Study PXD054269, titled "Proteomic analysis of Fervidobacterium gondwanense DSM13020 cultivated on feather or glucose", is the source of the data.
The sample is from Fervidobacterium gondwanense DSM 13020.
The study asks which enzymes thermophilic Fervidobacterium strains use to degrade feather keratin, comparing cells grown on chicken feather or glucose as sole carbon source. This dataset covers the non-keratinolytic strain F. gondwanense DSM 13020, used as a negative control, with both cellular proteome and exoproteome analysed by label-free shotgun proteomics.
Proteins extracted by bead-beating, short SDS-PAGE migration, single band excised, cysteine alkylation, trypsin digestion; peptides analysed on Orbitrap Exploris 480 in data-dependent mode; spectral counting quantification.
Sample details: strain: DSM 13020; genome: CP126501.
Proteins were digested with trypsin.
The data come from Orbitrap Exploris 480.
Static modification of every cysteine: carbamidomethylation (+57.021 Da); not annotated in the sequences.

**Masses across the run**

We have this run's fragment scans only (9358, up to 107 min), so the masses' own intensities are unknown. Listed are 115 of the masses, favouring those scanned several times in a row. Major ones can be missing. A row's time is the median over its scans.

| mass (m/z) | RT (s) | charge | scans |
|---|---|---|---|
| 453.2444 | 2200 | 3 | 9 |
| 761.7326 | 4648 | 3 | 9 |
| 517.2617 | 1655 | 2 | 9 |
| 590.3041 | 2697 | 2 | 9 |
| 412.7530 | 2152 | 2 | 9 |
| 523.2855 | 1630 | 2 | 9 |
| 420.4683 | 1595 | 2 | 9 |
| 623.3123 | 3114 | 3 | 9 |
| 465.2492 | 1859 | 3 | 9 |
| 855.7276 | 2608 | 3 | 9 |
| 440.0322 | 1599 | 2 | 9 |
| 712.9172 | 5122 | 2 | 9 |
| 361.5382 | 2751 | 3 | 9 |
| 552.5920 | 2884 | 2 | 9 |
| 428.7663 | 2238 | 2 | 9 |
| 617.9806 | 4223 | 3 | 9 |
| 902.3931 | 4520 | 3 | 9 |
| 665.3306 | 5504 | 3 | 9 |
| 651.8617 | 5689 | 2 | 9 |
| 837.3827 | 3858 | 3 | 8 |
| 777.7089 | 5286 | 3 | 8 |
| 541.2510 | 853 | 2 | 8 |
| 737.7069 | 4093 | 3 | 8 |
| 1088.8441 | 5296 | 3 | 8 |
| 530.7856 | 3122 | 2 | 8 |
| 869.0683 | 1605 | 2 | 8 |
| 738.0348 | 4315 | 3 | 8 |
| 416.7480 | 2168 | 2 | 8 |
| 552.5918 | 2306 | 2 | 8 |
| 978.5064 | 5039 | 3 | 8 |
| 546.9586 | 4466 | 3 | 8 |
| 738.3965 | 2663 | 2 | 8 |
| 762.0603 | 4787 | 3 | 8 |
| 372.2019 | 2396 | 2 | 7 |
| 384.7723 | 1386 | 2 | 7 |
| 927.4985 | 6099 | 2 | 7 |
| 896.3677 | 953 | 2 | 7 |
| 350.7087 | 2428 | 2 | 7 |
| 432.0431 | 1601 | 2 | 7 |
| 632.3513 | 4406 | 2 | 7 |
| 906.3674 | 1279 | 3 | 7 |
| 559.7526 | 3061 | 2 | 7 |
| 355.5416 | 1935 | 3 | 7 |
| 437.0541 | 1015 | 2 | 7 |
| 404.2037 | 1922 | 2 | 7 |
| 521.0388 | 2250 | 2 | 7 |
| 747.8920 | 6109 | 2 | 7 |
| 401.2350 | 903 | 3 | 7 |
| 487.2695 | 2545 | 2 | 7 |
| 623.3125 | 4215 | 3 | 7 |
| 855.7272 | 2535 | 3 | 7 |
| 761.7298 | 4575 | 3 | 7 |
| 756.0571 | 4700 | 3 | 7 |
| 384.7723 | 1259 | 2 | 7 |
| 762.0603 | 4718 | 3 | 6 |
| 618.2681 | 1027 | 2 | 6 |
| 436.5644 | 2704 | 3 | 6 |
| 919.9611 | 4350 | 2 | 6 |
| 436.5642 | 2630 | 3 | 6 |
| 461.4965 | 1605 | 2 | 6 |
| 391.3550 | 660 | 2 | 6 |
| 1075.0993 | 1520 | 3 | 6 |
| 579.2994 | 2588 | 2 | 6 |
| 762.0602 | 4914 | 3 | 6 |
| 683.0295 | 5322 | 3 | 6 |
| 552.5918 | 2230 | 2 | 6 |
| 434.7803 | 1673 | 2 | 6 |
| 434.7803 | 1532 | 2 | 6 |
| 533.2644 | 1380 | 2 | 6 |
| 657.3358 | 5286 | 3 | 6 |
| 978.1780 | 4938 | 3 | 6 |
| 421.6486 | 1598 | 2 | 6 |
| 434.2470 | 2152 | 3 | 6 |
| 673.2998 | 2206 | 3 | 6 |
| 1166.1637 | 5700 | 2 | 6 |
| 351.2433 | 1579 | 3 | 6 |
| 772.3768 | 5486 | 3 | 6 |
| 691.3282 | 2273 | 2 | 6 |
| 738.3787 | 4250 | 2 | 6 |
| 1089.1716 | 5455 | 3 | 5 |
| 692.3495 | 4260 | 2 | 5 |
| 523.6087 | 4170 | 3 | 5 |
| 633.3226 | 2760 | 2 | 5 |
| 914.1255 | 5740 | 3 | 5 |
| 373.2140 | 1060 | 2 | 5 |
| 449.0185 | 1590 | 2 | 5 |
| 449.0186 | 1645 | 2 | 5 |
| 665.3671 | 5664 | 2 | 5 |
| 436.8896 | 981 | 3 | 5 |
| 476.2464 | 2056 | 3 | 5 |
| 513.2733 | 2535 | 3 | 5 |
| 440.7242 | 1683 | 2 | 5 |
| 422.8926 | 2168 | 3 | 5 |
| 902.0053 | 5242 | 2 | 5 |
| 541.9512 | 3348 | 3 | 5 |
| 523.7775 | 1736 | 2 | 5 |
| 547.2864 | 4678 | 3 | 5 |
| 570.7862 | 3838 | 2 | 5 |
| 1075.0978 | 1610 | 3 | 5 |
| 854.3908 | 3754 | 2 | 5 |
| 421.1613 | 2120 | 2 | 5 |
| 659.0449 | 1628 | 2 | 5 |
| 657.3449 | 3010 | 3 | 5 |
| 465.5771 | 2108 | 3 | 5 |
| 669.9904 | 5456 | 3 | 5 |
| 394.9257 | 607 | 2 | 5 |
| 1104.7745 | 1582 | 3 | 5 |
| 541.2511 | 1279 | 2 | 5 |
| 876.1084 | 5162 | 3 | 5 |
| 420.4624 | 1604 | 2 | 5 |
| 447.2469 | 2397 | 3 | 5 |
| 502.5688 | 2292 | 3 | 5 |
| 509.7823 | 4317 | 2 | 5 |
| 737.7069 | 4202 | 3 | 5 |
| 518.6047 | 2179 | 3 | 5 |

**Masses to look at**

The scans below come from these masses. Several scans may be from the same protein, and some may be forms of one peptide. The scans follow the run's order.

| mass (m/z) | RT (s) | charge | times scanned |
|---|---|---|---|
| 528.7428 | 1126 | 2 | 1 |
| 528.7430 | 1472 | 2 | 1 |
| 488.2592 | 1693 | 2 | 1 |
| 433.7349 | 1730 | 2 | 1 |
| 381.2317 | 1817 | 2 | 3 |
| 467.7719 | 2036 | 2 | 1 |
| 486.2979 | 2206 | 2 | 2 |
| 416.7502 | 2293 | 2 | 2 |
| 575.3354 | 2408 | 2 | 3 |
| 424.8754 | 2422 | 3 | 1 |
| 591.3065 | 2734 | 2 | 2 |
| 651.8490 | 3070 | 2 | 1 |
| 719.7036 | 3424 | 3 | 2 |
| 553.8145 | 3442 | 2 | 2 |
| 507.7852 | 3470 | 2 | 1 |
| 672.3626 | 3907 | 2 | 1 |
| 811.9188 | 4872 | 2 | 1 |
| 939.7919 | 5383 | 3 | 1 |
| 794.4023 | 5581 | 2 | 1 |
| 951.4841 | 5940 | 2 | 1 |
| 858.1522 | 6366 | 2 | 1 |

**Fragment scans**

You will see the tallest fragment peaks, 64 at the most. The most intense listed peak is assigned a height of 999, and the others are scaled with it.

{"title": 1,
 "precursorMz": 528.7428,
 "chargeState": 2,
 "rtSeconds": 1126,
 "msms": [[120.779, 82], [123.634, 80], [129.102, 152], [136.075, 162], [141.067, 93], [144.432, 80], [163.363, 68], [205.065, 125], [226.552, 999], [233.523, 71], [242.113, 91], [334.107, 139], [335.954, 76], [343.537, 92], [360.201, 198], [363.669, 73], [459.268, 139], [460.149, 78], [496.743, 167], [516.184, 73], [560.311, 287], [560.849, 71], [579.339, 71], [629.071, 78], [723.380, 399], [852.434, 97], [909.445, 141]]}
Suggested sequence: M(+15.99)GEYTVGQR
Match confidence: 0.99
Fragment assignments:
723.38 y6
560.31 y5
360.20 y3
496.74 prec-CH4SO(2+)
136.08 Imm-Y
909.45 y8
334.11 b3
459.27 y4
205.07 b2
141.07 b2-CH4SO

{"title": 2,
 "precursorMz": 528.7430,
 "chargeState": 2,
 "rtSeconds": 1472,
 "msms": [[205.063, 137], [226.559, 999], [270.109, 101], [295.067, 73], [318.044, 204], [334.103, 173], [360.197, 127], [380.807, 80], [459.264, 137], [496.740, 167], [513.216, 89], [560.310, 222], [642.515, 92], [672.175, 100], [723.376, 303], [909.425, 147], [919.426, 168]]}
The same precursor as scan 1, but 6 min later. Shared peaks include scan 1's b2, b3, y3, y4, y5, y6 and y8.
Suggested sequence: M(+15.99)GEYTVGQR
Match confidence: 0.99
Fragment assignments:
723.38 y6
560.31 y5
334.10 b3
496.74 prec-CH4SO(2+)
909.43 y8
205.06 b2
459.26 y4
360.20 y3
270.11 b3-CH4SO

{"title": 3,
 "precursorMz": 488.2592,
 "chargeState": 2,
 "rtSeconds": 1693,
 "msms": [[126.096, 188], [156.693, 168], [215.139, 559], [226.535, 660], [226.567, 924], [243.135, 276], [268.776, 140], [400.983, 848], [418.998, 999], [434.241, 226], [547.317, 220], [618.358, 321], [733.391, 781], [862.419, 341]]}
Suggested sequence: IEDALSATR
Match confidence: 0.99
Fragment assignments:
733.39 y7
215.14 a2
862.42 y8
618.36 y6
243.14 b2
434.24 y4
547.32 y5

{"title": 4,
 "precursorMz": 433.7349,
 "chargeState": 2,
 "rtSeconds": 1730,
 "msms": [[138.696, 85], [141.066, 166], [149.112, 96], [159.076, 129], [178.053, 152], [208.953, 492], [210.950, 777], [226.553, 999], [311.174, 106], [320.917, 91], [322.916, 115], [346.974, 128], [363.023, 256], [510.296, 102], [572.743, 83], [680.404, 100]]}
Suggested sequence: ADGLYTVK
Match confidence: 0.70
Fragment assignments:
159.08 a2
510.30 y4
680.40 y6

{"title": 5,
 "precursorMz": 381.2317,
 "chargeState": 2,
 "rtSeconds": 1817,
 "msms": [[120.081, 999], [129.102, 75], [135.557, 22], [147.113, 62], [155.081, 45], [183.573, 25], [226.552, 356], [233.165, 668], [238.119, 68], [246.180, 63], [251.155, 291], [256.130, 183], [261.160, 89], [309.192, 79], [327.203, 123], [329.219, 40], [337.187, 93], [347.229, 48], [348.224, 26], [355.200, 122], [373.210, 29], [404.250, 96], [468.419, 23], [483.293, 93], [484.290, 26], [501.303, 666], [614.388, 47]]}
Suggested sequence: FLPGTVK
Match confidence: 0.99
Fragment assignments:
120.08 Imm-F
233.17 a2
501.30 y5
251.16 y5(2+)
256.13 internal PGT
355.20 internal PGTV
404.25 y4
483.29 y5-H2O
261.16 b2
129.10 y1-H2O
238.12 internal PGT-H2O
246.18 y2
147.11 y1
347.23 y3
614.39 y6
155.08 internal PG
329.22 y3-H2O

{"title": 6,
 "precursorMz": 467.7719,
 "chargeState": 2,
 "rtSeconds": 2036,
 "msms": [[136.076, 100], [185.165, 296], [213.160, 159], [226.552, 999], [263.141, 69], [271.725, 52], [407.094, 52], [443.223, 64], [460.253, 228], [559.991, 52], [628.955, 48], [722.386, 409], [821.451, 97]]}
Suggested sequence: IVYVPSTR
Match confidence: 0.85
Fragment assignments:
722.39 y6
185.17 a2
460.25 y4
213.16 b2
136.08 Imm-Y
821.45 y7
263.14 internal VY
443.22 y4-NH3

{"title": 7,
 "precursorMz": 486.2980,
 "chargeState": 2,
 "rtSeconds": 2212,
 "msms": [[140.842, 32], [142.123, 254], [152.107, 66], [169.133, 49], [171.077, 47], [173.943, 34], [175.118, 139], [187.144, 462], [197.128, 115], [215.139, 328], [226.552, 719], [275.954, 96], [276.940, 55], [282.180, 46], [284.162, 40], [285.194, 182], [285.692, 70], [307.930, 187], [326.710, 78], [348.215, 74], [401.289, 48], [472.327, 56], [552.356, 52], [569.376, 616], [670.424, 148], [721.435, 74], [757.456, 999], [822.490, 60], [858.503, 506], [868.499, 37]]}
Suggested sequence: ITSTPAIIR
Match confidence: 0.99
Fragment assignments:
757.46 y7
569.38 y5
858.50 y8
187.14 a2
215.14 b2
285.19 y5(2+)
670.42 y6
175.12 y1
197.13 b2-H2O
326.71 y6-H2O(2+)
472.33 y4
401.29 y3
282.18 internal PAI
284.16 b3-H2O

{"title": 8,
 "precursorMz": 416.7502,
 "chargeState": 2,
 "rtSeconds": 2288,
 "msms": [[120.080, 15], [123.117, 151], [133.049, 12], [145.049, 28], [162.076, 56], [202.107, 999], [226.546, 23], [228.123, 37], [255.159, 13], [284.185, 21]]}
Suggested sequence: FGPAVITK
Match confidence: 0.60
Fragment assignments:
120.08 Imm-F

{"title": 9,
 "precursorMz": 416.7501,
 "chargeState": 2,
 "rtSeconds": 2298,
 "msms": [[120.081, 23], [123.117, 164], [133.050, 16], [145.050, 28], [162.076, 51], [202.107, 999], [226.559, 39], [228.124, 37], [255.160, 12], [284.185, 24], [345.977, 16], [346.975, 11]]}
Suggested sequence: FGPAVITK
Match confidence: 0.60
Fragment assignments:
120.08 Imm-F

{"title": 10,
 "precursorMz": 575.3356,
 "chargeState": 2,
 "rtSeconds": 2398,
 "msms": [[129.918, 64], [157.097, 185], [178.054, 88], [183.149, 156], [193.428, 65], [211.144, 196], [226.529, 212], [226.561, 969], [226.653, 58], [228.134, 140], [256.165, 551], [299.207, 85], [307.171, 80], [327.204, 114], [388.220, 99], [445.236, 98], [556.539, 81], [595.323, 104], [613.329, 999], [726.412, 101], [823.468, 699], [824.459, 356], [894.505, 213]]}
Suggested sequence: VGVAPLPAGPSGK
Match confidence: 0.99
Fragment assignments:
613.33 y7
823.47 y9
256.17 b3
894.51 y10
211.14 internal PL
157.10 b2
183.15 internal PL-CO
228.13 internal GVA
327.20 b4
595.32 y7-H2O
726.41 y8
388.22 y4
445.24 y5
299.21 a4
307.17 y7(2+)

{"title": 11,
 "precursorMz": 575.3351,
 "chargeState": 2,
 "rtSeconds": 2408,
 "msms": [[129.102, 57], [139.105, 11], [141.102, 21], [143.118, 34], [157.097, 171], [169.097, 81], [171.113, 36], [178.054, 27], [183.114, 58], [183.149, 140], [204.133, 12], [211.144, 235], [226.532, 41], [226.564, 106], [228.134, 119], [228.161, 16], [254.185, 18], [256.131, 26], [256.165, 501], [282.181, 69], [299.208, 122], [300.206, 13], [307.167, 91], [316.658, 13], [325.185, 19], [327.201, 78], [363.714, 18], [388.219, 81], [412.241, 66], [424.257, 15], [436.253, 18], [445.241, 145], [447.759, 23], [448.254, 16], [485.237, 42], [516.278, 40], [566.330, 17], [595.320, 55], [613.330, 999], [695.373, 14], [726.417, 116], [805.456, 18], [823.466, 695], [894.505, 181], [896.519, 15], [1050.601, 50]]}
Same precursor as scan 10 and at about the same time. Shared peaks include that scan's b4, y4, y5, y7, y7(2+), y8, y9 and y10.
Suggested sequence: VGVAPLPAGPSGK
Match confidence: 0.99
Fragment assignments:
613.33 y7
823.47 y9
256.17 b3
211.14 internal PL
894.51 y10
157.10 b2
445.24 y5
183.15 internal PL-CO
299.21 a4
228.13 internal GVA
726.42 y8
307.17 y7(2+)
388.22 y4
169.10 internal AP
327.20 b4
282.18 internal APL
412.24 y9(2+)
129.10 a2
595.32 y7-H2O
1050.60 y12
516.28 y6
171.11 internal VA
143.12 internal VA-CO
447.76 y10(2+)
141.10 internal AP-CO
325.19 internal GVAP
805.46 y9-H2O
363.71 y8(2+)
436.25 internal PLPAG
566.33 prec-H2O(2+)
424.26 b5
204.13 y2

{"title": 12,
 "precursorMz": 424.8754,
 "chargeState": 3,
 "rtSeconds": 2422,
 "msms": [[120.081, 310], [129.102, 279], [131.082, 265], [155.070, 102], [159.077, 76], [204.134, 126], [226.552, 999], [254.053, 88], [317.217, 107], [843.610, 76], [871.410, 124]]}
Suggested sequence: SADKDYFELGK
Match confidence: 0.90
Fragment assignments:
120.08 Imm-F
129.10 y1-H2O
131.08 a2
204.13 y2
871.41 y7
317.22 y3
159.08 b2

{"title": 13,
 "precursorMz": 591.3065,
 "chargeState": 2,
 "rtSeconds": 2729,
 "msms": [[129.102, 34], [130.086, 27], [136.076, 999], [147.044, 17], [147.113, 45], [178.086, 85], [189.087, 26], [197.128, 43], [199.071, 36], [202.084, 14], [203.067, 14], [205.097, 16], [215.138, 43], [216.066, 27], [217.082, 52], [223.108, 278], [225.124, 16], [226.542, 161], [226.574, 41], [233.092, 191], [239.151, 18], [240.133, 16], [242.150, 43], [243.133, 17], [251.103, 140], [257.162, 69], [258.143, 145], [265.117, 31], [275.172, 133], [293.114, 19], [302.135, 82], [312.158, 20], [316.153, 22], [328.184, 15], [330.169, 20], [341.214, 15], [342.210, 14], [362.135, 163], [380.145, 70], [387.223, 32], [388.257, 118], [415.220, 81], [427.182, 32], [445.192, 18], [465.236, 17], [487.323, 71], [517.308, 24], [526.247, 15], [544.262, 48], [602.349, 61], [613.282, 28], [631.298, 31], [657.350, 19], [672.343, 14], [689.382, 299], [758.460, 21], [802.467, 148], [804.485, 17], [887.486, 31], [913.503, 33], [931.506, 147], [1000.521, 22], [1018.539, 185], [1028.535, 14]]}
Suggested sequence: YSEISDVIQK
Match confidence: 0.99
Fragment assignments:
136.08 Imm-Y
689.38 y6
223.11 a2
233.09 b2-H2O
1018.54 y9
362.14 b3-H2O
802.47 y7
931.51 y8
258.14 y2-NH3
251.10 b2
275.17 y2
388.26 y3
302.14 internal SDV
415.22 internal ISDV
487.32 y4
380.15 b3
257.16 y2-H2O
602.35 y5
217.08 internal SE
147.11 y1
242.15 internal IQ
215.14 internal EI-CO
199.07 internal SE-H2O
129.10 y1-H2O
913.50 y8-H2O
130.09 y1-NH3
189.09 internal SE-CO
316.15 internal ISD
445.19 internal EISD
243.13 internal EI
225.12 internal EI-H2O
328.18 internal DVI
203.07 internal SD

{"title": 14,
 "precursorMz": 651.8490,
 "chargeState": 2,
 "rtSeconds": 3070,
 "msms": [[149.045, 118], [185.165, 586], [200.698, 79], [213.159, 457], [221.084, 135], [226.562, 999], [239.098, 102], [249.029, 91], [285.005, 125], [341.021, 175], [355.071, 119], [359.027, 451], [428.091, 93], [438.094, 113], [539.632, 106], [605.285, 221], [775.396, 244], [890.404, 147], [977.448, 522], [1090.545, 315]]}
Suggested sequence: VLLSDGIATEER
Match confidence: 0.90
Fragment assignments:
185.17 a2
977.45 y9
213.16 b2
1090.55 y10
775.40 y7
605.29 y5
890.40 y8

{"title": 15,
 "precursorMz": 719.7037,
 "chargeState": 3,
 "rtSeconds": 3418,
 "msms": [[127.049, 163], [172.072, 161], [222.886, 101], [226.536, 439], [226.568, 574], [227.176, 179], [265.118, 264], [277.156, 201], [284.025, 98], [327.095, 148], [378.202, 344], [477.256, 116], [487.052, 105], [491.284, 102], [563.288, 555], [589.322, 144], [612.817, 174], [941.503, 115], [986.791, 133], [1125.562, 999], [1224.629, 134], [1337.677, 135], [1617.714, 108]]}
Suggested sequence: GNDGVTYLIVPSSHQSLNAGK
Match confidence: 0.60
Fragment assignments:
1125.56 y11
563.29 y11(2+)
378.20 internal TYL
265.12 internal TY
277.16 internal YL
227.18 internal LI
612.82 y12(2+)
172.07 b2
327.10 b4-NH3
589.32 y6
1224.63 y12
491.28 internal TYLI

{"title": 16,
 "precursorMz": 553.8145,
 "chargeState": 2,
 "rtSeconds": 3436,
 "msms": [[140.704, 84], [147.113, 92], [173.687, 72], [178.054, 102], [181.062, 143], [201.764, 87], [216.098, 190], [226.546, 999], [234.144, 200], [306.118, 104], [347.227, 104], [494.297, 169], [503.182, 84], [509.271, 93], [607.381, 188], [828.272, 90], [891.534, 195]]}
Suggested sequence: SQGNIIFLSK
Match confidence: 0.99
Fragment assignments:
234.14 y2
891.53 y8
216.10 b2
607.38 y5
494.30 y4
347.23 y3
147.11 y1

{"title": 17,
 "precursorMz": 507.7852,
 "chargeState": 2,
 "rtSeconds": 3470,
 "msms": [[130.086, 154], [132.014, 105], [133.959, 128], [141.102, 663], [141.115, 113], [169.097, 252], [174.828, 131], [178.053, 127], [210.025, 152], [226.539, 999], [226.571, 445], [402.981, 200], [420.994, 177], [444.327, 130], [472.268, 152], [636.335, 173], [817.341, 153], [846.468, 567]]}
Suggested sequence: APPILNFDK
Match confidence: 0.80
Fragment assignments:
141.10 a2
846.47 y7
169.10 b2
636.34 y5
130.09 y1-NH3
472.27 y8(2+)

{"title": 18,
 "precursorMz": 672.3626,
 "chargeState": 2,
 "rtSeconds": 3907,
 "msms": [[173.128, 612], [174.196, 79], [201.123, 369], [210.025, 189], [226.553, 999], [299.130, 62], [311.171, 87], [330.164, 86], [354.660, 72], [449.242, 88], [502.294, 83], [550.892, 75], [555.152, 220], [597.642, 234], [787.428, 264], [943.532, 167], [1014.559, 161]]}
Suggested sequence: SLEAGVDAVANAVK
Match confidence: 0.90
Fragment assignments:
173.13 a2
201.12 b2
787.43 y8
943.53 y10
1014.56 y11
330.16 b3
502.29 y5

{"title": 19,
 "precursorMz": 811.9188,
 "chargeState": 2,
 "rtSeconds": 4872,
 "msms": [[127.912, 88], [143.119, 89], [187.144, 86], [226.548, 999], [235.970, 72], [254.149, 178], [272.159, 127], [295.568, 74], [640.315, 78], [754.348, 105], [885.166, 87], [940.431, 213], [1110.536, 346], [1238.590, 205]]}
Suggested sequence: GLTLQGLWNGGTYSR
Match confidence: 0.90
Fragment assignments:
1110.54 y10
940.43 y8
1238.59 y11
254.15 b3-H2O
272.16 b3
754.35 y7
143.12 a2
640.32 y6

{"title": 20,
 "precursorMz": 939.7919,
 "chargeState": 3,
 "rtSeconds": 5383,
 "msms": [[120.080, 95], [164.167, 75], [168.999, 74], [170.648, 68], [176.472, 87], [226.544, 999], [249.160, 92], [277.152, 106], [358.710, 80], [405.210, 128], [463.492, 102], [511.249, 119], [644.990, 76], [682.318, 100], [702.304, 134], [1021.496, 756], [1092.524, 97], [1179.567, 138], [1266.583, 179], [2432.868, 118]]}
Suggested sequence: LYEAQNIVDGSFTLSSAPLENYGGSGK
Match confidence: 0.90
Fragment assignments:
1021.50 y10
1266.58 y13
1179.57 y12
702.30 b6-NH3
405.21 y5
511.25 y10(2+)
277.15 b2
682.32 y7
1092.52 y11
120.08 Imm-F
249.16 a2

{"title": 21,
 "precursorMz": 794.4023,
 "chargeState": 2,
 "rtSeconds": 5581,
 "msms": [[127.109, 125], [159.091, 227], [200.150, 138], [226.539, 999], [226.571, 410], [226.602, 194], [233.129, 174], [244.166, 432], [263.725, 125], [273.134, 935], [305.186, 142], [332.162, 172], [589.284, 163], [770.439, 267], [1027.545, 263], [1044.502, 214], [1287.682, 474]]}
Suggested sequence: NWPYAWALLNDPK
Match confidence: 0.90
Fragment assignments:
273.13 a2
1287.68 y11
244.17 y2
770.44 y7
1027.55 y9
159.09 Imm-W
332.16 internal PYA

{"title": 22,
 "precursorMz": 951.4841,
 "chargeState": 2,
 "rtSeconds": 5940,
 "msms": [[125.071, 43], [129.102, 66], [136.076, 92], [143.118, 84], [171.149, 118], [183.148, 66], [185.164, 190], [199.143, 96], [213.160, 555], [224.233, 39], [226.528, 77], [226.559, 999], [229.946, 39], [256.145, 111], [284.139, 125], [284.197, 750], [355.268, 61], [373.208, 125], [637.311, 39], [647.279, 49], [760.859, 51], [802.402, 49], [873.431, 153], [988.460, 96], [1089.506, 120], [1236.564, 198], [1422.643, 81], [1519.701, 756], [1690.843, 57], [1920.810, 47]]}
Suggested sequence: IVAVPWFTDAGMLYYR
Match confidence: 0.99
Fragment assignments:
1519.70 y12
284.20 b3
213.16 b2
1236.56 y10
185.16 a2
873.43 y7
284.14 internal PW
1089.51 y9
256.15 internal PW-CO
988.46 y8
136.08 Imm-Y
1422.64 y11
802.40 y6
647.28 internal PWFTD

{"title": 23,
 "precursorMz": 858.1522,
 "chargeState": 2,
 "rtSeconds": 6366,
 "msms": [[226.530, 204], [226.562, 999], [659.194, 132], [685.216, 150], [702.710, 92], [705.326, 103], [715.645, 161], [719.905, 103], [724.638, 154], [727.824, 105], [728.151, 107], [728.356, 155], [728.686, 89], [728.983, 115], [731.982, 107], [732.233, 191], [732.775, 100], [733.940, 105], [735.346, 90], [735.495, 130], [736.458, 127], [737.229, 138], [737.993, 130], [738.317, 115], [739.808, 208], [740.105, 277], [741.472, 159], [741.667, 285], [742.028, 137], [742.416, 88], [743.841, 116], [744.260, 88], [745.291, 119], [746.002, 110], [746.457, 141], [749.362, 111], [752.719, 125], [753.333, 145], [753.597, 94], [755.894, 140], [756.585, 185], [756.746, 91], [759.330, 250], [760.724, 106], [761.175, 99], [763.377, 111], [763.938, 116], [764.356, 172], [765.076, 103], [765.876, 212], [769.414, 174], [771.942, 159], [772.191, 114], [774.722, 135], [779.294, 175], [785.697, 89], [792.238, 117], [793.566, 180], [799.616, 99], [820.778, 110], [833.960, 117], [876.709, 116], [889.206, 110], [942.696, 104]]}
Suggested sequence: no peptide assigned

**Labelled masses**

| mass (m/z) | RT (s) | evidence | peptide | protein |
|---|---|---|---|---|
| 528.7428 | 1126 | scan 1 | M(+15.99)GEYTVGQR | Outer membrane protein assembly factor BamB, contains PQQ-like beta-propeller repeat (A0A1M7RVC9) |
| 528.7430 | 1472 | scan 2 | M(+15.99)GEYTVGQR | Outer membrane protein assembly factor BamB, contains PQQ-like beta-propeller repeat (A0A1M7RVC9) |
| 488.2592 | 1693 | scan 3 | IEDALSATR | groEL |
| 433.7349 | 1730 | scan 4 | ADGLYTVK (uncertain) | FlgD Ig-like domain-containing protein (A0A1M7RWA9), if the peptide is right |
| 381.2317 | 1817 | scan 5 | FLPGTVK | Carbohydrate ABC transporter substrate-binding protein, CUT1 family (A0A1M7RR52) |
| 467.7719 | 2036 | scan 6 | IVYVPSTR | FlgD Ig-like domain-containing protein (A0A1M7RWA9) |
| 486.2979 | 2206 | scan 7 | ITSTPAIIR | Outer membrane protein assembly factor BamB, contains PQQ-like beta-propeller repeat (A0A1M7RVC9) |
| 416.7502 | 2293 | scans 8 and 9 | FGPAVITK (uncertain) | Outer membrane protein assembly factor BamB, contains PQQ-like beta-propeller repeat (A0A1M7RVC9), if the peptide is right |
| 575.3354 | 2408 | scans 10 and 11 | VGVAPLPAGPSGK | Carbohydrate ABC transporter substrate-binding protein, CUT1 family (A0A1M7RR52) |
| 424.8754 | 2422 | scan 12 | SADKDYFELGK | Carbohydrate ABC transporter substrate-binding protein, CUT1 family (A0A1M7RR52) |
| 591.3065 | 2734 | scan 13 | YSEISDVIQK | Carbohydrate ABC transporter substrate-binding protein, CUT1 family (A0A1M7RR52) |
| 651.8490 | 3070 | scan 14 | VLLSDGIATEER | FlgD Ig-like domain-containing protein (A0A1M7RWA9) |
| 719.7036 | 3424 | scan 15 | GNDGVTYLIVPSSHQSLNAGK (uncertain) | Outer membrane protein assembly factor BamB, contains PQQ-like beta-propeller repeat (A0A1M7RVC9), if the peptide is right |
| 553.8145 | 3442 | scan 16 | SQGNIIFLSK | Outer membrane protein assembly factor BamB, contains PQQ-like beta-propeller repeat (A0A1M7RVC9) |
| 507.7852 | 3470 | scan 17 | APPILNFDK (uncertain) | Outer membrane protein assembly factor BamB, contains PQQ-like beta-propeller repeat (A0A1M7RVC9), if the peptide is right |
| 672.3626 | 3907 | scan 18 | SLEAGVDAVANAVK | groEL |
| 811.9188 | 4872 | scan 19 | GLTLQGLWNGGTYSR | Outer membrane protein assembly factor BamB, contains PQQ-like beta-propeller repeat (A0A1M7RVC9) |
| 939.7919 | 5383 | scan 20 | LYEAQNIVDGSFTLSSAPLENYGGSGK | Outer membrane protein assembly factor BamB, contains PQQ-like beta-propeller repeat (A0A1M7RVC9) |
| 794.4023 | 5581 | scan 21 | NWPYAWALLNDPK | Carbohydrate ABC transporter substrate-binding protein, CUT1 family (A0A1M7RR52) |
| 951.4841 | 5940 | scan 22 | IVAVPWFTDAGMLYYR | Carbohydrate ABC transporter substrate-binding protein, CUT1 family (A0A1M7RR52) |
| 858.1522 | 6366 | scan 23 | unlabelled | - |

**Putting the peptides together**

- Scans 1, 2, 7, 16, 19 and 20: 5 peptides of Outer membrane protein assembly factor BamB, contains PQQ-like beta-propeller repeat (SAMN02745226_00208, A0A1M7RVC9). These scans cover residues 29-43, 57-66, 206-232 and 307-324 of its 901 residues. Scans 8, 9, 15 and 17 may belong here too.
- Scans 3 and 18: 2 peptides of Chaperonin GroEL (groEL, A0A1M7RV09). These scans cover residues 14-27 and 394-402 of its 538 residues.
- Scans 5, 10, 11, 12, 13, 21 and 22: 6 peptides of Carbohydrate ABC transporter substrate-binding protein, CUT1 family (SAMN02745226_00049, A0A1M7RR52). These scans cover residues 101-118, 126-141, 259-271, 279-291 and 376-385 of its 414 residues.
- Scans 6 and 14: 2 peptides of FlgD Ig-like domain-containing protein (SAMN02745226_00259, A0A1M7RWA9). These scans cover residues 112-119 and 269-280 of its 317 residues. Scan 4 may belong here too.